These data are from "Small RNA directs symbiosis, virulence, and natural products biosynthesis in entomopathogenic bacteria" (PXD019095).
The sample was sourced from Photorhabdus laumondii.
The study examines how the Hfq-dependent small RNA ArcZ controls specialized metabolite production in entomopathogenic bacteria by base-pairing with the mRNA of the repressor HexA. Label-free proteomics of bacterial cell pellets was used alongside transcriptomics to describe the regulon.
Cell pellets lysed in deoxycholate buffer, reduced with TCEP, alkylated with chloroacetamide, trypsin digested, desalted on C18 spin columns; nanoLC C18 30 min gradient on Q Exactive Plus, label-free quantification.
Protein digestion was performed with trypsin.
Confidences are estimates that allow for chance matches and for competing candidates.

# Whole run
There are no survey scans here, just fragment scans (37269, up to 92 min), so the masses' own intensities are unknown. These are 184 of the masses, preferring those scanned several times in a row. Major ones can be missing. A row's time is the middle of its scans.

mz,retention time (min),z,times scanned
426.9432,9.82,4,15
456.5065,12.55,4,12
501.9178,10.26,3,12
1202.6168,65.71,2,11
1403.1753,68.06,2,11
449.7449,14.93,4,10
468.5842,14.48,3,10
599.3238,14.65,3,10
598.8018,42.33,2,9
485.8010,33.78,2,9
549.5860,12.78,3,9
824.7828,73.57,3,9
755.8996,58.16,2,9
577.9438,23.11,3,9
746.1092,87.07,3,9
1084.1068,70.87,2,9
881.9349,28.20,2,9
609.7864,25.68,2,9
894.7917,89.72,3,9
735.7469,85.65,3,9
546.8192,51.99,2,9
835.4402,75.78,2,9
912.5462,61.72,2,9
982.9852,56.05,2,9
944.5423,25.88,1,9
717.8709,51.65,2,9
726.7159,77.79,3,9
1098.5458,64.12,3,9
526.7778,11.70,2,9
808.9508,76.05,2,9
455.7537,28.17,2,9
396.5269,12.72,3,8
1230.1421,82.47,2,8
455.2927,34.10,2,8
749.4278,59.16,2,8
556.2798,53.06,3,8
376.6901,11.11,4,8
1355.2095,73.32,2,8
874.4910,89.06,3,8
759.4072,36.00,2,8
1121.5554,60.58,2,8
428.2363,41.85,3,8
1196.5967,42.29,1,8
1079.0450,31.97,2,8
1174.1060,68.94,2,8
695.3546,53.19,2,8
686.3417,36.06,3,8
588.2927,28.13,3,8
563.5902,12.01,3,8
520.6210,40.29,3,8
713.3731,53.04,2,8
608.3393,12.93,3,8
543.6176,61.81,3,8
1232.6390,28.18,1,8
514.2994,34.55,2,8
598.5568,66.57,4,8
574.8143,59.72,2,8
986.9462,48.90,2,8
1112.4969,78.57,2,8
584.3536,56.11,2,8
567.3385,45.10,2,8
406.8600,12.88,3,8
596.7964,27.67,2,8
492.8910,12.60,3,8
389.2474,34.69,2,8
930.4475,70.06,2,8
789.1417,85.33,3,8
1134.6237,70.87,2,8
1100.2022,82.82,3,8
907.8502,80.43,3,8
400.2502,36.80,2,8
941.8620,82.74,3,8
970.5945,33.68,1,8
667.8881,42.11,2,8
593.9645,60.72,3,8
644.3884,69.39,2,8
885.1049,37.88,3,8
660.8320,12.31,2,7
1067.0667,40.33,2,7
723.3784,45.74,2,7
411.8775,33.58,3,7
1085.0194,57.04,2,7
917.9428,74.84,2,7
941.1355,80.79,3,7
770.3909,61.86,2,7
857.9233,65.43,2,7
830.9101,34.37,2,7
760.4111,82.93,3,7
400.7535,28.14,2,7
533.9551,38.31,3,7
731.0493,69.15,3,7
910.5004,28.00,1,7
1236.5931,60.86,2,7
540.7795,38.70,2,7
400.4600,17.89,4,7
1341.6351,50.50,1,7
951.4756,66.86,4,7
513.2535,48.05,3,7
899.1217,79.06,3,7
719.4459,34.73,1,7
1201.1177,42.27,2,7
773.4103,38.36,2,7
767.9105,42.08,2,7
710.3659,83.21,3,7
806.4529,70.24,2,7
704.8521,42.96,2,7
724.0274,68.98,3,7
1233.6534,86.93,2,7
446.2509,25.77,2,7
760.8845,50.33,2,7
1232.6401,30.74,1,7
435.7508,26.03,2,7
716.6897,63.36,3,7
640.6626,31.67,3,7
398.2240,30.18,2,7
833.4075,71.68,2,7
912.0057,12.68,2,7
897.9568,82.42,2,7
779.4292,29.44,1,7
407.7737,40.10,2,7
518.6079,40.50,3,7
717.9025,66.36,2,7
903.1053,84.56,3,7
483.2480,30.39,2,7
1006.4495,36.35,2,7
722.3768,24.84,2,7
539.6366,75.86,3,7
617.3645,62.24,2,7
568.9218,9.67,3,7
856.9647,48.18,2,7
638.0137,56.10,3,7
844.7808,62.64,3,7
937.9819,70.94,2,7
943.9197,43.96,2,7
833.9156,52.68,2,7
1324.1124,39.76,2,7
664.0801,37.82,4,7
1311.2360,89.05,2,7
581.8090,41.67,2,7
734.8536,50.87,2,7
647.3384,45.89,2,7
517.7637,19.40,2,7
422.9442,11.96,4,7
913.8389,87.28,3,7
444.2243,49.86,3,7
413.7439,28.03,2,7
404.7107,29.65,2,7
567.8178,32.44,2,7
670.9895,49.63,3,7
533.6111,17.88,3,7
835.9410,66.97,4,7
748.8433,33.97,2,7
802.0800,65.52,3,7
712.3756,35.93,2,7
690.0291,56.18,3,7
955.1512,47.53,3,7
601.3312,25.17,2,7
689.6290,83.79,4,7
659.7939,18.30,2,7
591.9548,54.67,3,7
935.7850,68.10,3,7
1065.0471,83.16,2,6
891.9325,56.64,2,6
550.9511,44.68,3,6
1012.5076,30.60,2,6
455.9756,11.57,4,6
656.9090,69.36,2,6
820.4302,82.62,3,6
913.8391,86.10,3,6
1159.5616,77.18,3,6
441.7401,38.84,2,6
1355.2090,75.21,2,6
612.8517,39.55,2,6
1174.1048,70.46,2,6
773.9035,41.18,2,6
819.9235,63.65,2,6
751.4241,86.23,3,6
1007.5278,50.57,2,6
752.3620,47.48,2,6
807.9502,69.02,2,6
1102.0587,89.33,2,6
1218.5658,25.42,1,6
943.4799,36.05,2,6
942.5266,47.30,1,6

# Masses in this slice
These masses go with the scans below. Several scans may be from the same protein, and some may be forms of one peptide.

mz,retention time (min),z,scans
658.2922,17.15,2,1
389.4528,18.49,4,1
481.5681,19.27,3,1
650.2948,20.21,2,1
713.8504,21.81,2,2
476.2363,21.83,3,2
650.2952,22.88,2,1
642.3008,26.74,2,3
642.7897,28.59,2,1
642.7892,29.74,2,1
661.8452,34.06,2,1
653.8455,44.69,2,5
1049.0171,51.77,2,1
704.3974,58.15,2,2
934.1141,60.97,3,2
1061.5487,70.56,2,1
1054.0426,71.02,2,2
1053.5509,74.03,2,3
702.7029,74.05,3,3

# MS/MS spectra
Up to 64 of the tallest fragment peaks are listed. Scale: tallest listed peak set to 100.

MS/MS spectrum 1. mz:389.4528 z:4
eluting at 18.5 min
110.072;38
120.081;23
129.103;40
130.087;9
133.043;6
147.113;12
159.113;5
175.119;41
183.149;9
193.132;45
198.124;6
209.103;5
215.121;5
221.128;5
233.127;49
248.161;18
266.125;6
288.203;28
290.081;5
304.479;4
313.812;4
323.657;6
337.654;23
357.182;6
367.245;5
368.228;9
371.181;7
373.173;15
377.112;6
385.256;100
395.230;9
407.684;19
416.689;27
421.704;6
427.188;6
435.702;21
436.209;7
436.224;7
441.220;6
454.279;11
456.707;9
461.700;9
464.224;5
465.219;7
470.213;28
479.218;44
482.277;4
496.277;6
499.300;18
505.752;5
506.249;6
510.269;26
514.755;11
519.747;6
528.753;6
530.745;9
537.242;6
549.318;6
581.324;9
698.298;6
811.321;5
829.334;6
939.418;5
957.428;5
Plausible peptides: {"KMLAHC[Carbamidomethyl]ESVNPIR": 0.99}
Source protein: Enoyl-[acyl-carrier-protein] reductase [NADH] (fabI, A0A6L9JFZ7)
Peak identities: 110.072 is H immonium; 133.043 is C(cam) immonium; 175.119 is y1; 193.132 is y3++; 209.103 is internal-AH; 288.203 is y2; 290.081 is internal-C[Carbamidomethyl]E; 367.245 is y3-H2O; 368.228 is y3-NH3; 371.181 is b6++; 377.112 is internal-C[Carbamidomethyl]ES; 385.256 is y3; 427.188 is b7-NH3++; 435.702 is b7++; 436.209 is b7++ isotope; 470.213 is b8-H2O++; 479.218 is b8++; 482.277 is y4-NH3; 499.300 is y4; 519.747 is b9-H2O++; 528.753 is b9++; 581.324 is b5; 939.418 is b8-H2O; 957.428 is b8

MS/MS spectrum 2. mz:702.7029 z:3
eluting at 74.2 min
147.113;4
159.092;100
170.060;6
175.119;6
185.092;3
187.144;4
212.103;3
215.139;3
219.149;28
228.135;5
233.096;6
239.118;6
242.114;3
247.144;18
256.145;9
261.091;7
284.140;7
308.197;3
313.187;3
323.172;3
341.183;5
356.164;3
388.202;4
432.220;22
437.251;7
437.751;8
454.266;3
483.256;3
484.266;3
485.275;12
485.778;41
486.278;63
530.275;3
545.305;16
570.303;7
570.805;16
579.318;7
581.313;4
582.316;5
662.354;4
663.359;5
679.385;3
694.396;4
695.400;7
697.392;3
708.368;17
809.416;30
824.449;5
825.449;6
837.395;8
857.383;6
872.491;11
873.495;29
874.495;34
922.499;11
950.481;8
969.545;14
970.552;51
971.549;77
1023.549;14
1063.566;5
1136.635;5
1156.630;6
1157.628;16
Plausible peptides: {"EMLNPNSALLTLTYLGAER": 0.99}
Source protein: Enoyl-[acyl-carrier-protein] reductase [NADH] (fabI, A0A6L9JFZ7)
Peak identities: 175.119 is y1; 233.096 is a2; 261.091 is b2; 356.164 is b3-H2O; 432.220 is y4; 545.305 is y5; 708.368 is y6; 809.416 is y7; 857.383 is b8; 922.499 is y8; 1023.549 is y9; 1136.635 is y10
Apparently also in the isolation window: FVWPPIMAAIEK (2+), giving 147.113 is y1; 247.144 is b2; 530.275 is b4; 662.354 is y6; 872.491 is y8; 969.545 is y9

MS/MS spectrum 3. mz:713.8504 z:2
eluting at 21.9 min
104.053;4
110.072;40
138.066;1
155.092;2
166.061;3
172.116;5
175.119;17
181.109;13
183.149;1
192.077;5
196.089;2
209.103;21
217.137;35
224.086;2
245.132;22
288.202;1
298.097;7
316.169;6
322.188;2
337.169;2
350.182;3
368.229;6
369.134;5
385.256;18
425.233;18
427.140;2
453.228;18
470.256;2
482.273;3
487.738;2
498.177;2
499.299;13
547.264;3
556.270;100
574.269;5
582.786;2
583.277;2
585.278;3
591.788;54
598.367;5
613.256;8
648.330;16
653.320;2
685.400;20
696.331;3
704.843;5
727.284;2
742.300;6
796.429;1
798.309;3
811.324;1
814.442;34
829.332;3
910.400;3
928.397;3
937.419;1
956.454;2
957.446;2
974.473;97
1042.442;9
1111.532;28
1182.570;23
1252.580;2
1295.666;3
Compared with scan 1, the neutral mass is about 128.10 Da lighter. Recurring here: scan 1's y1, y2, y3 and y4. Shifted by that mass: that scan's b5 to 453.228 (b4 here), b8 to 829.332 (b7 here).
Plausible peptides: {"MLAHC[Carbamidomethyl]ESVNPIR": 0.99}
Source protein: Enoyl-[acyl-carrier-protein] reductase [NADH] (fabI, A0A6L9JFZ7)
Peak identities: 104.053 is M immonium; 110.072 is H immonium; 175.119 is y1; 181.109 is internal-AH-CO; 209.103 is internal-AH; 217.137 is a2; 245.132 is b2; 288.202 is y2; 298.097 is internal-HC[Carbamidomethyl]; 316.169 is b3; 322.188 is internal-LAH; 368.229 is y3-NH3; 369.134 is internal-AHC[Carbamidomethyl]; 385.256 is y3; 425.233 is a4; 427.140 is internal-HC[Carbamidomethyl]E; 453.228 is b4; 482.273 is y4-NH3; 487.738 is y8++; 498.177 is internal-AHC[Carbamidomethyl]E; 499.299 is y4; 547.264 is y9-H2O++; 556.270 is y9++; 582.786 is y10-H2O++; 583.277 is y10-NH3++; 591.788 is y10++; 598.367 is y5; 613.256 is b5; 648.330 is y11++; 685.400 is y6; 704.843 is prec-H2O++; 742.300 is b6; 796.429 is y7-H2O; 811.324 is b7-H2O; 814.442 is y7; 829.332 is b7; 928.397 is b8; 956.454 is y8-H2O; 957.446 is y8-NH3; 974.473 is y8; 1042.442 is b9; 1111.532 is y9; 1182.570 is y10; 1252.580 is b11

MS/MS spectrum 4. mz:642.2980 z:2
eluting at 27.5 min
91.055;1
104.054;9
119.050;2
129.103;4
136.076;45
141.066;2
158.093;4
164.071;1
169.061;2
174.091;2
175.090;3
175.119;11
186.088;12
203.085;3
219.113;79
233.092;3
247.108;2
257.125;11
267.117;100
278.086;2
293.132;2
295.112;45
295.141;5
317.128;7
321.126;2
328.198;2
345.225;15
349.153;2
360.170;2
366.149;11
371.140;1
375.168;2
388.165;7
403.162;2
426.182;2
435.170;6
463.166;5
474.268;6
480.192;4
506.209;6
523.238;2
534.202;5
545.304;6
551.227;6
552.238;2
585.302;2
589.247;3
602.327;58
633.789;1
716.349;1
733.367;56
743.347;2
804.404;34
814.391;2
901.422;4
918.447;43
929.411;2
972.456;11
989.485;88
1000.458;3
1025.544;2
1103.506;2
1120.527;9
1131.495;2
Plausible peptides: {"YMANAMGAEGIR": 0.99}
Source protein: Enoyl-[acyl-carrier-protein] reductase [NADH] (fabI, A0A6L9JFZ7)
Peak identities: 104.054 is M immonium; 136.076 is Y immonium; 158.093 is y1-NH3; 175.090 is internal-MA-CO; 175.119 is y1; 186.088 is internal-AN; 203.085 is internal-MA; 257.125 is internal-ANA; 267.117 is a2; 295.112 is b2; 317.128 is internal-MAN; 328.198 is y3-NH3; 345.225 is y3; 366.149 is b3; 388.165 is internal-MANA; 463.166 is b4-NH3; 474.268 is y4; 480.192 is b4; 523.238 is a5; 534.202 is b5-NH3; 545.304 is y5; 551.227 is b5; 552.238 is b5 isotope; 585.302 is y6-NH3; 602.327 is y6; 633.789 is prec-NH3++; 733.367 is y7; 804.404 is y8; 901.422 is y9-NH3; 918.447 is y9; 972.456 is y10-NH3; 989.485 is y10; 1103.506 is y11-NH3; 1120.527 is y11

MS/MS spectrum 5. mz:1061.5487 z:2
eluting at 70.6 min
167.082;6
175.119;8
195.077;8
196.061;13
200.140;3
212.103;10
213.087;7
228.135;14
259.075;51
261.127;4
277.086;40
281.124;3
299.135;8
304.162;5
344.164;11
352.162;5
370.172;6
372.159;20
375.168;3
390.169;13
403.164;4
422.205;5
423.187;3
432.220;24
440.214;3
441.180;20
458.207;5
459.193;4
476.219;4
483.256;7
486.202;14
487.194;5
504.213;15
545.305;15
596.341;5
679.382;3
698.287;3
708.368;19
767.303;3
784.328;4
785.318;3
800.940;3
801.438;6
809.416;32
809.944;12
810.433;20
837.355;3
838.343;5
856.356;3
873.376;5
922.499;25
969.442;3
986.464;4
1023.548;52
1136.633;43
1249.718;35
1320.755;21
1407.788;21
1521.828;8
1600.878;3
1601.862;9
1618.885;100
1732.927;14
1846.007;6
Compared with scan 2, this peptide measures about 16.00 Da heavier. Shared peaks include that scan's y1, y4, y5, y6, y7, y8, y9 and y10. Moved by the same mass: that scan's b2 to 277.086, b8 to 873.376.
Plausible peptides: {"EM[Oxidation]LNPNSALLTLTYLGAER": 0.99}
Source protein: Enoyl-[acyl-carrier-protein] reductase [NADH] (fabI, A0A6L9JFZ7)
Peak identities: 175.119 is y1; 200.140 is internal-LN-CO; 212.103 is internal-NP; 213.087 is b2-CH4SO; 228.135 is internal-LN; 259.075 is b2-H2O; 261.127 is internal-M[Oxidation]L; 277.086 is b2; 281.124 is internal-PNS-H2O; 299.135 is internal-PNS; 304.162 is y2; 370.172 is internal-PNSA; 372.159 is b3-H2O; 375.168 is internal-M[Oxidation]LN; 390.169 is b3; 432.220 is y4; 440.214 is b4-CH4SO; 476.219 is a4; 483.256 is internal-PNSAL; 486.202 is b4-H2O; 504.213 is b4; 545.305 is y5; 596.341 is internal-PNSALL; 698.287 is b6-NH3; 708.368 is y6; 784.328 is b7-H2O; 785.318 is b7-NH3; 800.940 is y15-H2O++; 801.438 is y15-NH3++; 809.416 is y7; 809.944 is y15++; 810.433 is y15++ isotope; 856.356 is b8-NH3; 873.376 is b8; 922.499 is y8; 969.442 is b9-NH3; 986.464 is b9; 1023.548 is y9; 1136.633 is y10; 1249.718 is y11; 1320.755 is y12; 1407.788 is y13; 1521.828 is y14; 1600.878 is y15-H2O; 1601.862 is y15-NH3; 1618.885 is y15; 1732.927 is y16; 1846.007 is y17

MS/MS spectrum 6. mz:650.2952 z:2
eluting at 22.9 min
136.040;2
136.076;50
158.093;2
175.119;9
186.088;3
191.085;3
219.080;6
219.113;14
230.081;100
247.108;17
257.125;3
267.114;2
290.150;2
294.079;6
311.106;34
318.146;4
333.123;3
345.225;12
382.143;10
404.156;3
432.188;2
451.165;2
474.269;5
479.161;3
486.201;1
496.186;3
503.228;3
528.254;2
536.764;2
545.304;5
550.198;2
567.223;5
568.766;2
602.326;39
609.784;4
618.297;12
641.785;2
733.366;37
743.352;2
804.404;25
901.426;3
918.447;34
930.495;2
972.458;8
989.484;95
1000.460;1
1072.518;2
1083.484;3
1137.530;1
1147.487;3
Against scan 4, the neutral mass is about 15.99 Da heavier. Recurring here: that scan's y3, y4, y5, y6, y7, y8, y9 and y10. Shifted by that mass: scan 4's b2 to 311.106, b3 to 382.143, b4 to 496.186, b5 to 567.223.
Plausible peptides: {"YM[Oxidation]ANAMGAEGIR": 0.99}
Source protein: Enoyl-[acyl-carrier-protein] reductase [NADH] (fabI, A0A6L9JFZ7)
Peak identities: 136.076 is Y immonium; 158.093 is y1-NH3; 175.119 is y1; 186.088 is internal-AN; 191.085 is internal-M[Oxidation]A-CO; 219.080 is internal-M[Oxidation]A; 247.108 is b2-CH4SO; 257.125 is internal-ANA; 311.106 is b2; 318.146 is b3-CH4SO; 333.123 is internal-M[Oxidation]AN; 345.225 is y3; 382.143 is b3; 404.156 is internal-M[Oxidation]ANA; 432.188 is b4-CH4SO; 474.269 is y4; 479.161 is b4-NH3; 496.186 is b4; 503.228 is b5-CH4SO; 536.764 is y11-CH4SO++; 545.304 is y5; 550.198 is b5-NH3; 567.223 is b5; 568.766 is y11++; 602.326 is y6; 618.297 is prec-CH4SO++; 641.785 is prec-NH3++; 733.366 is y7; 804.404 is y8; 901.426 is y9-NH3; 918.447 is y9; 972.458 is y10-NH3; 989.484 is y10; 1072.518 is y11-CH4SO

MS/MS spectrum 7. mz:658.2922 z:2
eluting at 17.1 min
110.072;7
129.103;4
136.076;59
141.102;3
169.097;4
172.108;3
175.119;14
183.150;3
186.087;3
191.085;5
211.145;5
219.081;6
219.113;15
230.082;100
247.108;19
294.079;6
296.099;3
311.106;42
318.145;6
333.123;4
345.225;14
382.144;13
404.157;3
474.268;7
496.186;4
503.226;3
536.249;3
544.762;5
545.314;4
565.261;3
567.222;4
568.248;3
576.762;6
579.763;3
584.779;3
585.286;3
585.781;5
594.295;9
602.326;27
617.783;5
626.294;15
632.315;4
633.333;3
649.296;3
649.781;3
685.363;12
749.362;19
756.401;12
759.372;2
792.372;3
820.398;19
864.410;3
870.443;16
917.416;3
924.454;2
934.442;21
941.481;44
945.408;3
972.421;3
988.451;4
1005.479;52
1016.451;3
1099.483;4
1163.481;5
Relative to scan 6, this peptide measures about 15.99 Da heavier. Shared peaks include that scan's b2, b3, b4, b5, y1, y3, y4 and y6. Shifted by that mass, divided by the ion's charge: that scan's y7 to 749.362, y8 to 820.398, y9 to 934.442, y10 to 1005.479, y11++ to 576.762.
Plausible peptides: {"YM[Oxidation]ANAM[Oxidation]GAEGIR": 0.99}
Source protein: Enoyl-[acyl-carrier-protein] reductase [NADH] (fabI, A0A6L9JFZ7)
Peak identities: 136.076 is Y immonium; 175.119 is y1; 186.087 is internal-AN; 191.085 is internal-M[Oxidation]A-CO; 219.081 is internal-M[Oxidation]A; 247.108 is b2-CH4SO; 311.106 is b2; 318.145 is b3-CH4SO; 333.123 is internal-M[Oxidation]AN; 345.225 is y3; 382.144 is b3; 404.157 is internal-M[Oxidation]ANA; 474.268 is y4; 496.186 is b4; 503.226 is b5-CH4SO; 544.762 is y11-CH4SO++; 567.222 is b5; 568.248 is y11-NH3++; 576.762 is y11++; 602.326 is y6; 626.294 is prec-CH4SO++; 649.781 is prec-NH3++; 685.363 is y7-CH4SO; 749.362 is y7; 756.401 is y8-CH4SO; 820.398 is y8; 870.443 is y9-CH4SO; 917.416 is y9-NH3; 934.442 is y9; 941.481 is y10-CH4SO; 988.451 is y10-NH3; 1005.479 is y10

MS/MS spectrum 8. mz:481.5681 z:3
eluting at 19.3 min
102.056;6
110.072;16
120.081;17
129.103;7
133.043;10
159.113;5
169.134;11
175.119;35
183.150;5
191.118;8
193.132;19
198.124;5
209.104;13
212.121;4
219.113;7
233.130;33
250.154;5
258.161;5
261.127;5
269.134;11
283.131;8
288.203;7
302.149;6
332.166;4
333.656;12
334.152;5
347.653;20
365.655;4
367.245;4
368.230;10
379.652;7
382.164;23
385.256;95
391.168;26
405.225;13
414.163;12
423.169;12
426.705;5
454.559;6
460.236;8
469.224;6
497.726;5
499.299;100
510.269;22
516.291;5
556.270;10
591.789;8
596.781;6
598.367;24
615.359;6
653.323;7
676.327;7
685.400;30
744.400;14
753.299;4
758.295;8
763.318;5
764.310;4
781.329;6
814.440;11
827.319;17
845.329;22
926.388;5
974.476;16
Relative to scan 3, the neutral mass is about 16.00 Da heavier. Recurring here: that scan's y3, y4, y5, y6, y7, y8, y9++ and y10++. Shifted by that mass: scan 3's b2 to 261.127, b3 to 332.166, b4 to 469.224, b6 to 758.295, b7 to 845.329.
Plausible peptides: {"M[Oxidation]LAHC[Carbamidomethyl]ESVNPIR": 0.99}
Source protein: Enoyl-[acyl-carrier-protein] reductase [NADH] (fabI, A0A6L9JFZ7)
Peak identities: 102.056 is E immonium; 110.072 is H immonium; 133.043 is C(cam) immonium; 175.119 is y1; 193.132 is y3++; 209.104 is internal-AH; 233.130 is a2; 250.154 is y4++; 261.127 is b2; 288.203 is y2; 332.166 is b3; 367.245 is y3-H2O; 368.230 is y3-NH3; 379.652 is b6++; 385.256 is y3; 405.225 is b4-CH4SO; 414.163 is b7-H2O++; 423.169 is b7++; 460.236 is prec-CH4SO+++; 469.224 is b4; 499.299 is y4; 556.270 is y9++; 591.789 is y10++; 598.367 is y5; 685.400 is y6; 758.295 is b6; 781.329 is b7-CH4SO; 814.440 is y7; 827.319 is b7-H2O; 845.329 is b7; 926.388 is b8-H2O; 974.476 is y8

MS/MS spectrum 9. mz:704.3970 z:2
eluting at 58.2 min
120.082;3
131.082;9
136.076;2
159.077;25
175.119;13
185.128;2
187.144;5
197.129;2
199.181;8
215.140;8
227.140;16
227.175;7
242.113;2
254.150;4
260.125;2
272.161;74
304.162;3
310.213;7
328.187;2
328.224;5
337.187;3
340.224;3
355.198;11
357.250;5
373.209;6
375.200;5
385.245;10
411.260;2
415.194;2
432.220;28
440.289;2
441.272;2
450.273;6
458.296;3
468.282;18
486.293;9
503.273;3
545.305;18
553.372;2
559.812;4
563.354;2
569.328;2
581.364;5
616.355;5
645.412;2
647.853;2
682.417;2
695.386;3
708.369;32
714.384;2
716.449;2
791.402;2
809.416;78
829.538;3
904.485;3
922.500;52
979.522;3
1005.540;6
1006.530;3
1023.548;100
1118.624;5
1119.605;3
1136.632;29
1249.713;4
Against scan 2, the neutral mass is about 698.31 Da lighter. Recurring here: scan 2's y1, y4, y5, y6, y7, y8, y9 and y10. Moved by the same mass: scan 2's b8 to 159.077 (b2 here).
Plausible peptides: {"SALLTLTYLGAER": 0.99}
Source protein: Enoyl-[acyl-carrier-protein] reductase [NADH] (fabI, A0A6L9JFZ7)
Peak identities: 131.082 is a2; 136.076 is Y immonium; 159.077 is b2; 175.119 is y1; 185.128 is internal-AL; 187.144 is internal-LT-CO; 197.129 is internal-LT-H2O; 199.181 is internal-LL-CO; 215.140 is internal-LT; 227.175 is internal-LL; 254.150 is b3-H2O; 272.161 is b3; 304.162 is y2; 310.213 is internal-LLT-H2O; 328.224 is internal-LLT; 357.250 is a4; 375.200 is y3; 385.245 is b4; 415.194 is y4-NH3; 432.220 is y4; 458.296 is a5; 468.282 is b5-H2O; 486.293 is b5; 503.273 is y9-H2O++; 545.305 is y5; 559.812 is y10-H2O++; 581.364 is b6-H2O; 616.355 is y11-H2O++; 682.417 is b7-H2O; 695.386 is prec-H2O++; 708.369 is y6; 791.402 is y7-H2O; 809.416 is y7; 904.485 is y8-H2O; 922.500 is y8; 1005.540 is y9-H2O; 1006.530 is y9-NH3; 1023.548 is y9; 1118.624 is y10-H2O; 1119.605 is y10-NH3; 1136.632 is y10; 1249.713 is y11

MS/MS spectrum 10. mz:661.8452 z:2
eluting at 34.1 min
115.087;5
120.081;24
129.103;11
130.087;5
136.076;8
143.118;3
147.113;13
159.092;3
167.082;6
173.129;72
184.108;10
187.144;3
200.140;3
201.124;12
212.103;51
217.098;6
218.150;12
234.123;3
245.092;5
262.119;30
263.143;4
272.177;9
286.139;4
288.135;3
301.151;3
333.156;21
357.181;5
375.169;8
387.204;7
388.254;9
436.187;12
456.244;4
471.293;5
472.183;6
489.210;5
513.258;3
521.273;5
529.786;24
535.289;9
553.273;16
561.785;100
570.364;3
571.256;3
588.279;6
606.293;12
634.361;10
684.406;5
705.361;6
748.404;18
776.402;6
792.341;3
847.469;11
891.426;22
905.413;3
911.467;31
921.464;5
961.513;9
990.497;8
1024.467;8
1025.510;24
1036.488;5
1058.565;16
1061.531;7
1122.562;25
Plausible peptides: {"SIPNYNVM[Oxidation]GLAK": 0.99}
Source protein: Enoyl-[acyl-carrier-protein] reductase [NADH] (fabI, A0A6L9JFZ7)
Peak identities: 129.103 is y1-H2O; 130.087 is y1-NH3; 136.076 is Y immonium; 147.113 is y1; 173.129 is a2; 184.108 is internal-PN-CO; 200.140 is y2-H2O; 201.124 is b2; 212.103 is internal-PN; 218.150 is y2; 375.169 is internal-PNY; 388.254 is y4; 471.293 is y5-CH4SO; 489.210 is internal-PNYN; 513.258 is y9++; 529.786 is y10-CH4SO++; 535.289 is y5; 553.273 is y10-NH3++; 561.785 is y10++; 570.364 is y6-CH4SO; 588.279 is internal-PNYNV; 634.361 is y6; 684.406 is y7-CH4SO; 748.404 is y7; 847.469 is y8-CH4SO; 911.467 is y8; 961.513 is y9-CH4SO; 1025.510 is y9; 1058.565 is y10-CH4SO; 1122.562 is y10

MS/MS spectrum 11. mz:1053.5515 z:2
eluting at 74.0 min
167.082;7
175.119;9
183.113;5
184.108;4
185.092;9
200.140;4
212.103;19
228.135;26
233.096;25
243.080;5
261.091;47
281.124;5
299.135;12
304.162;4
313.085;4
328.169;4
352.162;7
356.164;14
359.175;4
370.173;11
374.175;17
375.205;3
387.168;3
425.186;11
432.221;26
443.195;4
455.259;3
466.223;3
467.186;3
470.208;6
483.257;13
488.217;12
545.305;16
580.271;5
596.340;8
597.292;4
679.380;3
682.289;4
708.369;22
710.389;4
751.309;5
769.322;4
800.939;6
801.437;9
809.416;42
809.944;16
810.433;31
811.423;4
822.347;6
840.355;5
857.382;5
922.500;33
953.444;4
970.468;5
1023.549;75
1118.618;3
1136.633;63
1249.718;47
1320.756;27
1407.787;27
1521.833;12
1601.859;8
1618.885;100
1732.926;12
The same neutral mass as scan 2, in a different charge state and at about the same time. The peaks in common include that scan's y1, y4, y5, y6, y7, y8, y9 and y10.
Plausible peptides: {"EMLNPNSALLTLTYLGAER": 0.99}
Source protein: Enoyl-[acyl-carrier-protein] reductase [NADH] (fabI, A0A6L9JFZ7)
Peak identities: 175.119 is y1; 184.108 is internal-NP-CO; 200.140 is internal-LN-CO; 212.103 is internal-NP; 228.135 is internal-LN; 233.096 is a2; 243.080 is b2-H2O; 261.091 is b2; 281.124 is internal-PNS-H2O; 299.135 is internal-PNS; 304.162 is y2; 356.164 is b3-H2O; 359.175 is internal-MLN; 370.173 is internal-PNSA; 374.175 is b3; 432.221 is y4; 470.208 is b4-H2O; 483.257 is internal-PNSAL; 488.217 is b4; 545.305 is y5; 596.340 is internal-PNSALL; 682.289 is b6-NH3; 708.369 is y6; 769.322 is b7-NH3; 800.939 is y15-H2O++; 801.437 is y15-NH3++; 809.416 is y7; 809.944 is y15++; 810.433 is y15++ isotope; 840.355 is b8-NH3; 857.382 is b8; 922.500 is y8; 953.444 is b9-NH3; 970.468 is b9; 1023.549 is y9; 1118.618 is y10-H2O; 1136.633 is y10; 1249.718 is y11; 1320.756 is y12; 1407.787 is y13; 1521.833 is y14; 1601.859 is y15-NH3; 1618.885 is y15; 1732.926 is y16

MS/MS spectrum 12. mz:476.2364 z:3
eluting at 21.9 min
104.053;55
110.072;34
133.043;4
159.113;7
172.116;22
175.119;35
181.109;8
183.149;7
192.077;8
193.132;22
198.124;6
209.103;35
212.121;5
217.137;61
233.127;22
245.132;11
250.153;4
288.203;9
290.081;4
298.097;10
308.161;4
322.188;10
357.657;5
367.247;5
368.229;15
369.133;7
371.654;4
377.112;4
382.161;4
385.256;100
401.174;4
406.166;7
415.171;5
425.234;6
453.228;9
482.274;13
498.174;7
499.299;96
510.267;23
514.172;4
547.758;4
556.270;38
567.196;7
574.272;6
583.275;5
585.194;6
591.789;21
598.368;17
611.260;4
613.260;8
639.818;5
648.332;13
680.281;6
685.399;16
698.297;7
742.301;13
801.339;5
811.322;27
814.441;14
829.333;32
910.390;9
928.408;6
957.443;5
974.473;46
The same neutral mass as scan 3, in a different charge state and at about the same time. Recurring here: scan 3's y4, y5, y6, y7, y8, y9++, y10++ and y11++.
Plausible peptides: {"MLAHC[Carbamidomethyl]ESVNPIR": 0.99}
Source protein: Enoyl-[acyl-carrier-protein] reductase [NADH] (fabI, A0A6L9JFZ7)
Peak identities: 104.053 is M immonium; 110.072 is H immonium; 133.043 is C(cam) immonium; 175.119 is y1; 181.109 is internal-AH-CO; 193.132 is y3++; 209.103 is internal-AH; 217.137 is a2; 245.132 is b2; 250.153 is y4++; 288.203 is y2; 290.081 is internal-C[Carbamidomethyl]E; 298.097 is internal-HC[Carbamidomethyl]; 322.188 is internal-LAH; 367.247 is y3-H2O; 368.229 is y3-NH3; 369.133 is internal-AHC[Carbamidomethyl]; 371.654 is b6++; 377.112 is internal-C[Carbamidomethyl]ES; 385.256 is y3; 406.166 is b7-H2O++; 415.171 is b7++; 425.234 is a4; 453.228 is b4; 482.274 is y4-NH3; 498.174 is internal-AHC[Carbamidomethyl]E; 499.299 is y4; 514.172 is internal-HC[Carbamidomethyl]ES; 547.758 is y9-NH3++; 556.270 is y9++; 583.275 is y10-NH3++; 591.789 is y10++; 598.368 is y5; 613.260 is b5; 639.818 is y11-NH3++; 648.332 is y11++; 685.399 is y6; 742.301 is b6; 801.339 is a7; 811.322 is b7-H2O; 814.441 is y7; 829.333 is b7; 910.390 is b8-H2O; 928.408 is b8; 957.443 is y8-NH3; 974.473 is y8

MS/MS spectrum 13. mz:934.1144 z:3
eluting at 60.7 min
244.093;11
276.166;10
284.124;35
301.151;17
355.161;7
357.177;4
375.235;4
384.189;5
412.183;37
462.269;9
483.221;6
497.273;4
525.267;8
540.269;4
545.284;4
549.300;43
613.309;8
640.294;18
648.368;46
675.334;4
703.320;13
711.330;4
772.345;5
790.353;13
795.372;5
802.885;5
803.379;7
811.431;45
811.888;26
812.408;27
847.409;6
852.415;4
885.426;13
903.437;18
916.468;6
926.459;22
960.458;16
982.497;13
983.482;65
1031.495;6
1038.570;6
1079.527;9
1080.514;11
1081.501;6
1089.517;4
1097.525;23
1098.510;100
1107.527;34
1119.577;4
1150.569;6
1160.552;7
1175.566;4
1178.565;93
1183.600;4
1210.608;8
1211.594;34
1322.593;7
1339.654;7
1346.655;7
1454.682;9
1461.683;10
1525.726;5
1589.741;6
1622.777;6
Plausible peptides: {"FDGFVHSIGFAPADQLDGN[Deamidated]YVSSVTR": 0.98}
Source protein: Enoyl-[acyl-carrier-protein] reductase [NADH] (fabI, A0A6L9JFZ7)
Peak identities: 244.093 is internal-DQ; 276.166 is y2; 284.124 is internal-PAD; 355.161 is internal-APAD; 357.177 is internal-DQL; 375.235 is y3; 412.183 is internal-PADQ; 462.269 is y4; 525.267 is internal-PADQL; 549.300 is y5; 640.294 is internal-PADQLD; 648.368 is y6; 675.334 is a6; 703.320 is b6; 772.345 is b7-H2O; 790.353 is b7; 795.372 is b15++; 802.885 is y15-H2O++; 803.379 is y15-NH3++; 811.431 is y7; 811.888 is y15++; 847.409 is y16++; 885.426 is b8-H2O; 903.437 is b8; 926.459 is y8; 960.458 is b9; 983.482 is y9; 1079.527 is a10; 1080.514 is a10 isotope; 1081.501 is a10 2nd isotope; 1089.517 is b10-H2O; 1098.510 is y10; 1107.527 is b10; 1150.569 is a11; 1160.552 is b11-H2O; 1178.565 is b11; 1211.594 is y11; 1339.654 is y12; 1346.655 is b13; 1454.682 is y13; 1461.683 is b14; 1525.726 is y14; 1589.741 is b15; 1622.777 is y15

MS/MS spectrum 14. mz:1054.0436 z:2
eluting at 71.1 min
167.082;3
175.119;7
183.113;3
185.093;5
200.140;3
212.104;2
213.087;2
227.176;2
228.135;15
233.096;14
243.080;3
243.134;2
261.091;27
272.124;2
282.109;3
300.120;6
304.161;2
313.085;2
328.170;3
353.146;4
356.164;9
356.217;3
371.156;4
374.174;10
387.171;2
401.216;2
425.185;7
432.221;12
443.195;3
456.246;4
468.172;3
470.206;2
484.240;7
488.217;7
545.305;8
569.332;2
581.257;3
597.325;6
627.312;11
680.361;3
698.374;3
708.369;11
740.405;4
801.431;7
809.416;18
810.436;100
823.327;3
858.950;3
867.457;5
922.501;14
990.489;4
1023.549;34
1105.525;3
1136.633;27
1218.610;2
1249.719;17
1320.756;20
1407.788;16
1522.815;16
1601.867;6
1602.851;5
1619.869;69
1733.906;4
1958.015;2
Against scan 11, this peptide measures about 0.98 Da heavier. Shared peaks include scan 11's y6, y7, y8, y9, y10, y11, y12 and y13. Shifted by that mass, divided by the ion's charge: that scan's y14 to 1522.815, y15 to 1619.869, y15++ to 810.436, y16 to 1733.906.
Plausible peptides: {"EMLNPN[Deamidated]SALLTLTYLGAER": 0.99}
Source protein: Enoyl-[acyl-carrier-protein] reductase [NADH] (fabI, A0A6L9JFZ7)
Peak identities: 175.119 is y1; 185.093 is internal-PN[Deamidated]-CO; 200.140 is internal-LN-CO; 212.104 is internal-NP; 213.087 is internal-PN[Deamidated]; 227.176 is internal-LL; 228.135 is internal-LN; 233.096 is a2; 243.080 is b2-H2O; 261.091 is b2; 282.109 is internal-PN[Deamidated]S-H2O; 300.120 is internal-PN[Deamidated]S; 304.161 is y2; 356.164 is b3-H2O; 371.156 is internal-PN[Deamidated]SA; 374.174 is b3; 432.221 is y4; 470.206 is b4-H2O; 484.240 is internal-PN[Deamidated]SAL; 488.217 is b4; 545.305 is y5; 597.325 is internal-PN[Deamidated]SALL; 708.369 is y6; 801.431 is y15-H2O++; 809.416 is y7; 810.436 is y15++; 858.950 is y16-NH3++; 867.457 is y16++; 922.501 is y8; 1023.549 is y9; 1136.633 is y10; 1249.719 is y11; 1320.756 is y12; 1407.788 is y13; 1522.815 is y14; 1601.867 is y15-H2O; 1602.851 is y15-NH3; 1619.869 is y15; 1733.906 is y16

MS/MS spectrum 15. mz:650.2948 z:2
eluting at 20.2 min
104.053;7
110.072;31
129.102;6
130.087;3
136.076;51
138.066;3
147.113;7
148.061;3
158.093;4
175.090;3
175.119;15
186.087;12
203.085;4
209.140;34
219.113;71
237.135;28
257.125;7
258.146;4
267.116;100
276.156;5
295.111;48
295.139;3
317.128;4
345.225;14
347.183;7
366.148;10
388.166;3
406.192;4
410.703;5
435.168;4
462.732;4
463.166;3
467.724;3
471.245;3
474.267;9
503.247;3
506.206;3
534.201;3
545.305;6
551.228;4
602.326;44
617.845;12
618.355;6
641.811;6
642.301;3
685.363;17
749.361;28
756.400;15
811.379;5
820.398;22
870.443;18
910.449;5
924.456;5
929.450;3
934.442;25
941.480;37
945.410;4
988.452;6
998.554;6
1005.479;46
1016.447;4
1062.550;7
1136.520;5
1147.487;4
Same precursor as scan 6, but 3 min earlier. A modification may sit on another residue here, which would move the fragments between the two sites. Recurring here: scan 6's y1, y3, y4, y5 and y6.
Plausible peptides: {"YMANAM[Oxidation]GAEGIR": 0.99}
Source protein: Enoyl-[acyl-carrier-protein] reductase [NADH] (fabI, A0A6L9JFZ7)
Peak identities: 104.053 is M immonium; 136.076 is Y immonium; 158.093 is y1-NH3; 175.090 is internal-MA-CO; 175.119 is y1; 186.087 is internal-AN; 203.085 is internal-MA; 257.125 is internal-ANA; 267.116 is a2; 295.111 is b2; 317.128 is internal-MAN; 345.225 is y3; 366.148 is b3; 388.166 is internal-MANA; 410.703 is y8++; 463.166 is b4-NH3; 467.724 is y9++; 471.245 is y10-CH4SO++; 474.267 is y4; 503.247 is y10++; 534.201 is b5-NH3; 545.305 is y5; 551.228 is b5; 602.326 is y6; 685.363 is y7-CH4SO; 749.361 is y7; 756.400 is y8-CH4SO; 820.398 is y8; 870.443 is y9-CH4SO; 934.442 is y9; 941.480 is y10-CH4SO; 988.452 is y10-NH3; 1005.479 is y10; 1136.520 is y11

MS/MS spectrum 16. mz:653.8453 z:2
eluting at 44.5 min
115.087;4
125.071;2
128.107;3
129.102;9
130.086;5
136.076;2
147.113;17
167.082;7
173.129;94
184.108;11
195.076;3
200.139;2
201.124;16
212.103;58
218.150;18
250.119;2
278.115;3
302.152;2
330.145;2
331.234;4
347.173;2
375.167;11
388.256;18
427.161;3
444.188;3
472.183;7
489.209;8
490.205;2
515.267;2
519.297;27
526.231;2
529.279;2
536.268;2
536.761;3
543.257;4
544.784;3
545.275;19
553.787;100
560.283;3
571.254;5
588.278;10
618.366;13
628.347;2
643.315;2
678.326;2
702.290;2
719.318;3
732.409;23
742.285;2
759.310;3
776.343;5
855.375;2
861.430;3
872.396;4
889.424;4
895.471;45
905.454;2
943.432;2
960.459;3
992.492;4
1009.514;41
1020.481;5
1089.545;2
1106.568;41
Relative to scan 10, the neutral mass is about 16.00 Da lighter. The peaks in common include scan 10's b2, y1, y2 and y4. Moved by the same mass: that scan's y5 to 519.297, y6 to 618.366, y7 to 732.409, y8 to 895.471, y9 to 1009.514.
Plausible peptides: {"SIPNYNVMGLAK": 0.99}
Source protein: Enoyl-[acyl-carrier-protein] reductase [NADH] (fabI, A0A6L9JFZ7)
Peak identities: 129.102 is y1-H2O; 130.086 is y1-NH3; 136.076 is Y immonium; 147.113 is y1; 173.129 is a2; 184.108 is internal-PN-CO; 200.139 is y2-H2O; 201.124 is b2; 212.103 is internal-PN; 218.150 is y2; 250.119 is internal-NY-CO; 278.115 is internal-NY; 302.152 is internal-MGL; 331.234 is y3; 375.167 is internal-PNY; 388.256 is y4; 489.209 is internal-PNYN; 490.205 is internal-PNYN isotope; 519.297 is y5; 545.275 is y10-NH3++; 553.787 is y10++; 588.278 is internal-PNYNV; 618.366 is y6; 719.318 is internal-PNYNVM; 732.409 is y7; 895.471 is y8; 992.492 is y9-NH3; 1009.514 is y9; 1089.545 is b10; 1106.568 is y10

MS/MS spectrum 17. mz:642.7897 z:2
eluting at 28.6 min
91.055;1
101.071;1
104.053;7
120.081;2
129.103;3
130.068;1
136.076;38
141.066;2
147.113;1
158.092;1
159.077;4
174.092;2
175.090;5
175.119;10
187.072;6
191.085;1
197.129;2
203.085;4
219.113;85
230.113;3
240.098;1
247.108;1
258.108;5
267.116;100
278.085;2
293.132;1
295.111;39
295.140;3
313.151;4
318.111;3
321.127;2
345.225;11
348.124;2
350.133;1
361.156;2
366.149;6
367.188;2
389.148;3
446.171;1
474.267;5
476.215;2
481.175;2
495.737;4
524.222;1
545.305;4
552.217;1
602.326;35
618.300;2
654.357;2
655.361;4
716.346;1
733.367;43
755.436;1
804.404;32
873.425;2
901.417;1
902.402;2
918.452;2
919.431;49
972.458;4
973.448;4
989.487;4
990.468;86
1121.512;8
Compared with scan 4, this peptide measures about 0.98 Da heavier. The peaks in common include scan 4's b3, y1, y3, y4, y5, y6, y7 and y8. Moved by the same mass: that scan's b4 to 481.175, b5 to 552.217, y9 to 919.431, y10 to 990.468, y11 to 1121.512.
Plausible peptides: {"YMAN[Deamidated]AMGAEGIR": 0.99}
Source protein: Enoyl-[acyl-carrier-protein] reductase [NADH] (fabI, A0A6L9JFZ7)
Peak identities: 104.053 is M immonium; 136.076 is Y immonium; 158.092 is y1-NH3; 159.077 is internal-AN[Deamidated]-CO; 175.090 is internal-MA-CO; 175.119 is y1; 187.072 is internal-AN[Deamidated]; 203.085 is internal-MA; 258.108 is internal-AN[Deamidated]A; 267.116 is a2; 295.111 is b2; 318.111 is internal-MAN[Deamidated]; 345.225 is y3; 366.149 is b3; 367.188 is y7++; 389.148 is internal-MAN[Deamidated]A; 474.267 is y4; 481.175 is b4; 495.737 is y10++; 524.222 is a5; 545.305 is y5; 552.217 is b5; 602.326 is y6; 716.346 is y7-NH3; 733.367 is y7; 804.404 is y8; 901.417 is y9-H2O; 902.402 is y9-NH3; 919.431 is y9; 972.458 is y10-H2O; 973.448 is y10-NH3; 990.468 is y10; 1121.512 is y11

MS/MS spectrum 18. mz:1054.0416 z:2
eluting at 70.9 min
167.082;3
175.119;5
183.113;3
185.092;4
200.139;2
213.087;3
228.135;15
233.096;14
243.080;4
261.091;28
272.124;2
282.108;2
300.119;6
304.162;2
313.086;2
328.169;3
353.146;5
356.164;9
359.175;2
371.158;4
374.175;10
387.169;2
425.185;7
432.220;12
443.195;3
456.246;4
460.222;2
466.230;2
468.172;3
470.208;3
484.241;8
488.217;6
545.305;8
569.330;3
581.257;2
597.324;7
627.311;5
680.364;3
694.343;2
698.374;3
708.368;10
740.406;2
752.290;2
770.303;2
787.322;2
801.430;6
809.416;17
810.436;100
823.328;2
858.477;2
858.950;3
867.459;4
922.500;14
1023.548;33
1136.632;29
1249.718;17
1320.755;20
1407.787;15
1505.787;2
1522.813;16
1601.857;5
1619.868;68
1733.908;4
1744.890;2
Same precursor as scan 14 and at about the same time. The peaks in common include that scan's y11, y12, y13, y14, y15, y15++, y16 and y16++.
Plausible peptides: {"EMLNPN[Deamidated]SALLTLTYLGAER": 0.99}
Source protein: Enoyl-[acyl-carrier-protein] reductase [NADH] (fabI, A0A6L9JFZ7)
Peak identities: 175.119 is y1; 185.092 is internal-PN[Deamidated]-CO; 200.139 is internal-LN-CO; 213.087 is internal-PN[Deamidated]; 228.135 is internal-LN; 233.096 is a2; 243.080 is b2-H2O; 261.091 is b2; 282.108 is internal-PN[Deamidated]S-H2O; 300.119 is internal-PN[Deamidated]S; 304.162 is y2; 356.164 is b3-H2O; 359.175 is internal-MLN; 371.158 is internal-PN[Deamidated]SA; 374.175 is b3; 432.220 is y4; 460.222 is a4; 470.208 is b4-H2O; 484.241 is internal-PN[Deamidated]SAL; 488.217 is b4; 545.305 is y5; 597.324 is internal-PN[Deamidated]SALL; 708.368 is y6; 770.303 is b7-NH3; 787.322 is b7; 801.430 is y15-H2O++; 809.416 is y7; 810.436 is y15++; 858.950 is y16-NH3++; 867.459 is y16++; 922.500 is y8; 1023.548 is y9; 1136.632 is y10; 1249.718 is y11; 1320.755 is y12; 1407.787 is y13; 1505.787 is y14-NH3; 1522.813 is y14; 1601.857 is y15-H2O; 1619.868 is y15; 1733.908 is y16

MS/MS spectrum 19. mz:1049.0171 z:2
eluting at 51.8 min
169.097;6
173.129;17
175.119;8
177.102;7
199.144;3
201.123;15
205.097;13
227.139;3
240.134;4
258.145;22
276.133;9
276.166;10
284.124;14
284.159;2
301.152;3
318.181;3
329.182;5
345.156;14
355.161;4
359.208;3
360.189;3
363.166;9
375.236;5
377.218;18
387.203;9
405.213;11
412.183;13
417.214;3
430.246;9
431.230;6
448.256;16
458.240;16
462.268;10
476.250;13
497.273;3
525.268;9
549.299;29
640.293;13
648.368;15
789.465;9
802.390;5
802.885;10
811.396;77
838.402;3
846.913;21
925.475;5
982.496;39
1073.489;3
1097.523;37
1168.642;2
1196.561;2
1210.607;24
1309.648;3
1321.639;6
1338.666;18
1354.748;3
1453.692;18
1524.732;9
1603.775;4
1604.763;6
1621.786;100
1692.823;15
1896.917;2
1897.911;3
Compared with scan 13, the neutral mass is about 703.30 Da lighter. Recurring here: scan 13's y2, y3, y4, y5 and y6.
Plausible peptides: {"SIGFAPADQLDGNYVSSVTR": 0.99}
Source protein: Enoyl-[acyl-carrier-protein] reductase [NADH] (fabI, A0A6L9JFZ7)
Peak identities: 169.097 is internal-AP; 173.129 is a2; 175.119 is y1; 177.102 is internal-GF-CO; 201.123 is b2; 205.097 is internal-GF; 240.134 is b3-H2O; 258.145 is b3; 276.133 is internal-GFA; 276.166 is y2; 284.124 is internal-PAD; 318.181 is internal-IGF; 355.161 is internal-APAD; 375.236 is y3; 377.218 is a4; 387.203 is b4-H2O; 405.213 is b4; 412.183 is internal-PADQ; 448.256 is a5; 458.240 is b5-H2O; 462.268 is y4; 476.250 is b5; 525.268 is internal-PADQL; 549.299 is y5; 640.293 is internal-PADQLD; 648.368 is y6; 802.390 is y15-H2O++; 802.885 is y15-NH3++; 811.396 is y15++; 838.402 is y16-NH3++; 846.913 is y16++; 925.475 is y8; 982.496 is y9; 1097.523 is y10; 1210.607 is y11; 1321.639 is y12-NH3; 1338.666 is y12; 1453.692 is y13; 1524.732 is y14; 1603.775 is y15-H2O; 1604.763 is y15-NH3; 1621.786 is y15; 1692.823 is y16; 1896.917 is y18; 1897.911 is y18 isotope

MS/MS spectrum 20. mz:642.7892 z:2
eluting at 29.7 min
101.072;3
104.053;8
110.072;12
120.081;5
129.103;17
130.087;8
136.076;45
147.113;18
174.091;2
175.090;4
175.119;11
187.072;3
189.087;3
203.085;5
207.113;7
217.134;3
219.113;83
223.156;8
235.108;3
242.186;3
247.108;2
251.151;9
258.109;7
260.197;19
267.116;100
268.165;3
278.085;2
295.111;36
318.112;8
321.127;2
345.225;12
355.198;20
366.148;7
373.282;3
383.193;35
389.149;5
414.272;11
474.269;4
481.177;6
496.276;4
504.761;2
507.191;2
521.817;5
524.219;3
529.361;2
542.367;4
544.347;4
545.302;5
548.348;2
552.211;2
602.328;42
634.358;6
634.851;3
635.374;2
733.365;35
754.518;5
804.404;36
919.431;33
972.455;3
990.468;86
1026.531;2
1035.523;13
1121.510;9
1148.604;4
The same precursor as scan 17. Shared peaks include scan 17's y4, y5, y6, y7, y8, y9, y10 and y11.
Plausible peptides: {"YMAN[Deamidated]AMGAEGIR": 0.99}
Source protein: Enoyl-[acyl-carrier-protein] reductase [NADH] (fabI, A0A6L9JFZ7)
Peak identities: 104.053 is M immonium; 136.076 is Y immonium; 175.090 is internal-MA-CO; 175.119 is y1; 187.072 is internal-AN[Deamidated]; 203.085 is internal-MA; 258.109 is internal-AN[Deamidated]A; 267.116 is a2; 295.111 is b2; 318.112 is internal-MAN[Deamidated]; 345.225 is y3; 366.148 is b3; 389.149 is internal-MAN[Deamidated]A; 474.269 is y4; 481.177 is b4; 524.219 is a5; 545.302 is y5; 552.211 is b5; 602.328 is y6; 733.365 is y7; 804.404 is y8; 919.431 is y9; 972.455 is y10-H2O; 990.468 is y10; 1121.510 is y11

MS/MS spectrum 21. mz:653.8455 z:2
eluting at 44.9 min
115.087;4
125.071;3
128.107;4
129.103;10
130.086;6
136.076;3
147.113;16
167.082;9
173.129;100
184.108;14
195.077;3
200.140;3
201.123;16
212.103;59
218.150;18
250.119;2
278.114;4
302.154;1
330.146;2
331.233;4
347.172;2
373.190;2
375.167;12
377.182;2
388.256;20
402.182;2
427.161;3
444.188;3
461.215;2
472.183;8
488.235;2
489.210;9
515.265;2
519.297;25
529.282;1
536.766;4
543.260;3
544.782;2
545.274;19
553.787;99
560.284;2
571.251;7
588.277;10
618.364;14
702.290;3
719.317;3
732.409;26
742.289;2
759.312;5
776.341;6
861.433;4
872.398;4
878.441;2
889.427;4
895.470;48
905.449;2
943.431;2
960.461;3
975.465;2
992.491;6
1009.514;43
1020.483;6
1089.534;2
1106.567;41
The same precursor as scan 16 and at about the same time. Recurring here: that scan's y4, y5, y6, y7, y8, y9, y10 and y10++.
Plausible peptides: {"SIPNYNVMGLAK": 0.99}
Source protein: Enoyl-[acyl-carrier-protein] reductase [NADH] (fabI, A0A6L9JFZ7)
Peak identities: 129.103 is y1-H2O; 130.086 is y1-NH3; 136.076 is Y immonium; 147.113 is y1; 173.129 is a2; 184.108 is internal-PN-CO; 200.140 is y2-H2O; 201.123 is b2; 212.103 is internal-PN; 218.150 is y2; 250.119 is internal-NY-CO; 278.114 is internal-NY; 302.154 is internal-MGL; 331.233 is y3; 373.190 is internal-MGLA; 375.167 is internal-PNY; 377.182 is internal-YNV; 388.256 is y4; 402.182 is internal-NVMG; 489.210 is internal-PNYN; 519.297 is y5; 545.274 is y10-NH3++; 553.787 is y10++; 588.277 is internal-PNYNV; 618.364 is y6; 719.317 is internal-PNYNVM; 732.409 is y7; 878.441 is y8-NH3; 895.470 is y8; 992.491 is y9-NH3; 1009.514 is y9; 1089.534 is b10; 1106.567 is y10

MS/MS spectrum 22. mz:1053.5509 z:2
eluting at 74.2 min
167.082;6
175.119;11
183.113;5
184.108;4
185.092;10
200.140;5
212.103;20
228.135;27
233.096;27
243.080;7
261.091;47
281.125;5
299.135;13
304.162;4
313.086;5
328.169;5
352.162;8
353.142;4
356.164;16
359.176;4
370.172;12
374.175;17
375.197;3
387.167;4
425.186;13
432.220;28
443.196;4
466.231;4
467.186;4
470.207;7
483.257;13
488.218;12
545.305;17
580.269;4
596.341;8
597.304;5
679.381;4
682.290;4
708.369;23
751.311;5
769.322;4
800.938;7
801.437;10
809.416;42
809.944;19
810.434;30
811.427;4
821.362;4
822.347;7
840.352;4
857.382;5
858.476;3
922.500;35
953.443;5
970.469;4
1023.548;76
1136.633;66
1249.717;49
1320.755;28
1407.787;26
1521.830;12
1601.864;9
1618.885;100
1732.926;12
The same neutral mass as scan 2, at another charge and at about the same time. The peaks in common include scan 2's y1, y4, y5, y6, y7, y8, y9 and y10.
Plausible peptides: {"EMLNPNSALLTLTYLGAER": 0.99}
Source protein: Enoyl-[acyl-carrier-protein] reductase [NADH] (fabI, A0A6L9JFZ7)
Peak identities: 175.119 is y1; 184.108 is internal-NP-CO; 200.140 is internal-LN-CO; 212.103 is internal-NP; 228.135 is internal-LN; 233.096 is a2; 243.080 is b2-H2O; 261.091 is b2; 281.125 is internal-PNS-H2O; 299.135 is internal-PNS; 304.162 is y2; 356.164 is b3-H2O; 359.176 is internal-MLN; 370.172 is internal-PNSA; 374.175 is b3; 375.197 is y3; 432.220 is y4; 470.207 is b4-H2O; 483.257 is internal-PNSAL; 488.218 is b4; 545.305 is y5; 596.341 is internal-PNSALL; 682.290 is b6-NH3; 708.369 is y6; 769.322 is b7-NH3; 800.938 is y15-H2O++; 801.437 is y15-NH3++; 809.416 is y7; 809.944 is y15++; 810.434 is y15++ isotope; 840.352 is b8-NH3; 857.382 is b8; 922.500 is y8; 953.443 is b9-NH3; 970.469 is b9; 1023.548 is y9; 1136.633 is y10; 1249.717 is y11; 1320.755 is y12; 1407.787 is y13; 1521.830 is y14; 1601.864 is y15-NH3; 1618.885 is y15; 1732.926 is y16

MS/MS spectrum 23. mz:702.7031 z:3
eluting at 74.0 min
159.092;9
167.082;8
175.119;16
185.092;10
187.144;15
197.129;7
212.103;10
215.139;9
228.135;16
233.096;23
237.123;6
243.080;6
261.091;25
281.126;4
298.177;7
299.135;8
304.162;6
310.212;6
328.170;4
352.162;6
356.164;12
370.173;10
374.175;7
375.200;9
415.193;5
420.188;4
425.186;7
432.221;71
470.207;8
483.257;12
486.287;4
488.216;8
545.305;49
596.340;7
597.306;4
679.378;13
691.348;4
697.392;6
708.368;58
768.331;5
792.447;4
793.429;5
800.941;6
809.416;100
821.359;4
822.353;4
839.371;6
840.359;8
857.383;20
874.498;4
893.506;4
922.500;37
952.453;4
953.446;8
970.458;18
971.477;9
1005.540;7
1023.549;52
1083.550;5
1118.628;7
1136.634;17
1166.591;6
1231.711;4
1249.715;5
Same neutral mass as scan 22, at another charge and at about the same time. Recurring here: that scan's y4, y5, y6, y7, y8, y9, y10 and y11.
Plausible peptides: {"EMLNPNSALLTLTYLGAER": 0.99}
Source protein: Enoyl-[acyl-carrier-protein] reductase [NADH] (fabI, A0A6L9JFZ7)
Peak identities: 175.119 is y1; 187.144 is internal-LT-CO; 197.129 is internal-LT-H2O; 212.103 is internal-NP; 215.139 is internal-LT; 228.135 is internal-LN; 233.096 is a2; 243.080 is b2-H2O; 261.091 is b2; 281.126 is internal-PNS-H2O; 299.135 is internal-PNS; 304.162 is y2; 356.164 is b3-H2O; 370.173 is internal-PNSA; 374.175 is b3; 375.200 is y3; 415.193 is y4-NH3; 432.221 is y4; 470.207 is b4-H2O; 483.257 is internal-PNSAL; 488.216 is b4; 545.305 is y5; 596.340 is internal-PNSALL; 691.348 is y6-NH3; 708.368 is y6; 768.331 is b7-H2O; 800.941 is y15-H2O++; 809.416 is y7; 839.371 is b8-H2O; 840.359 is b8-NH3; 857.383 is b8; 922.500 is y8; 952.453 is b9-H2O; 953.446 is b9-NH3; 970.458 is b9; 971.477 is b9 isotope; 1005.540 is y9-H2O; 1023.549 is y9; 1083.550 is b10; 1118.628 is y10-H2O; 1136.634 is y10; 1166.591 is b11-H2O; 1231.711 is y11-H2O; 1249.715 is y11

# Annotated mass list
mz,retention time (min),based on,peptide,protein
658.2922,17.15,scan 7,YM[Oxidation]ANAM[Oxidation]GAEGIR,fabI
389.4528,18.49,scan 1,KMLAHC[Carbamidomethyl]ESVNPIR,fabI
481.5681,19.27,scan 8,M[Oxidation]LAHC[Carbamidomethyl]ESVNPIR,fabI
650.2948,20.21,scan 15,YMANAM[Oxidation]GAEGIR,fabI
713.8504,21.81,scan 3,MLAHC[Carbamidomethyl]ESVNPIR,fabI
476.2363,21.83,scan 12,MLAHC[Carbamidomethyl]ESVNPIR,fabI
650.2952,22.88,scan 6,YM[Oxidation]ANAMGAEGIR,fabI
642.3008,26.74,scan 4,YMANAMGAEGIR,fabI
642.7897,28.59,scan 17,YMAN[Deamidated]AMGAEGIR,fabI
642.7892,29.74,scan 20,YMAN[Deamidated]AMGAEGIR,fabI
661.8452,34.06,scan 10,SIPNYNVM[Oxidation]GLAK,fabI
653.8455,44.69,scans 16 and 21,SIPNYNVMGLAK,fabI
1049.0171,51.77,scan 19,SIGFAPADQLDGNYVSSVTR,fabI
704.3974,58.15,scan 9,SALLTLTYLGAER,fabI
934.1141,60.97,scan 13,FDGFVHSIGFAPADQLDGN[Deamidated]YVSSVTR,fabI
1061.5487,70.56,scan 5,EM[Oxidation]LNPNSALLTLTYLGAER,fabI
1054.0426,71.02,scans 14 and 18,EMLNPN[Deamidated]SALLTLTYLGAER,fabI
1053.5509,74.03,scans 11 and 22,EMLNPNSALLTLTYLGAER,fabI
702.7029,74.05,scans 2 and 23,EMLNPNSALLTLTYLGAER,fabI

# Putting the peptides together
- Scans 1, 2, 3, 4, 5, 6, 7, 8, 9, 10, 11, 12, 13, 14, 15, 16, 17, 18, 19, 20, 21, 22 and 23: 8 peptides of Enoyl-[acyl-carrier-protein] reductase [NADH] (fabI, A0A6L9JFZ7). These scans cover residues 85-110, 133-163, 172-183 and 205-217 of its 262 residues.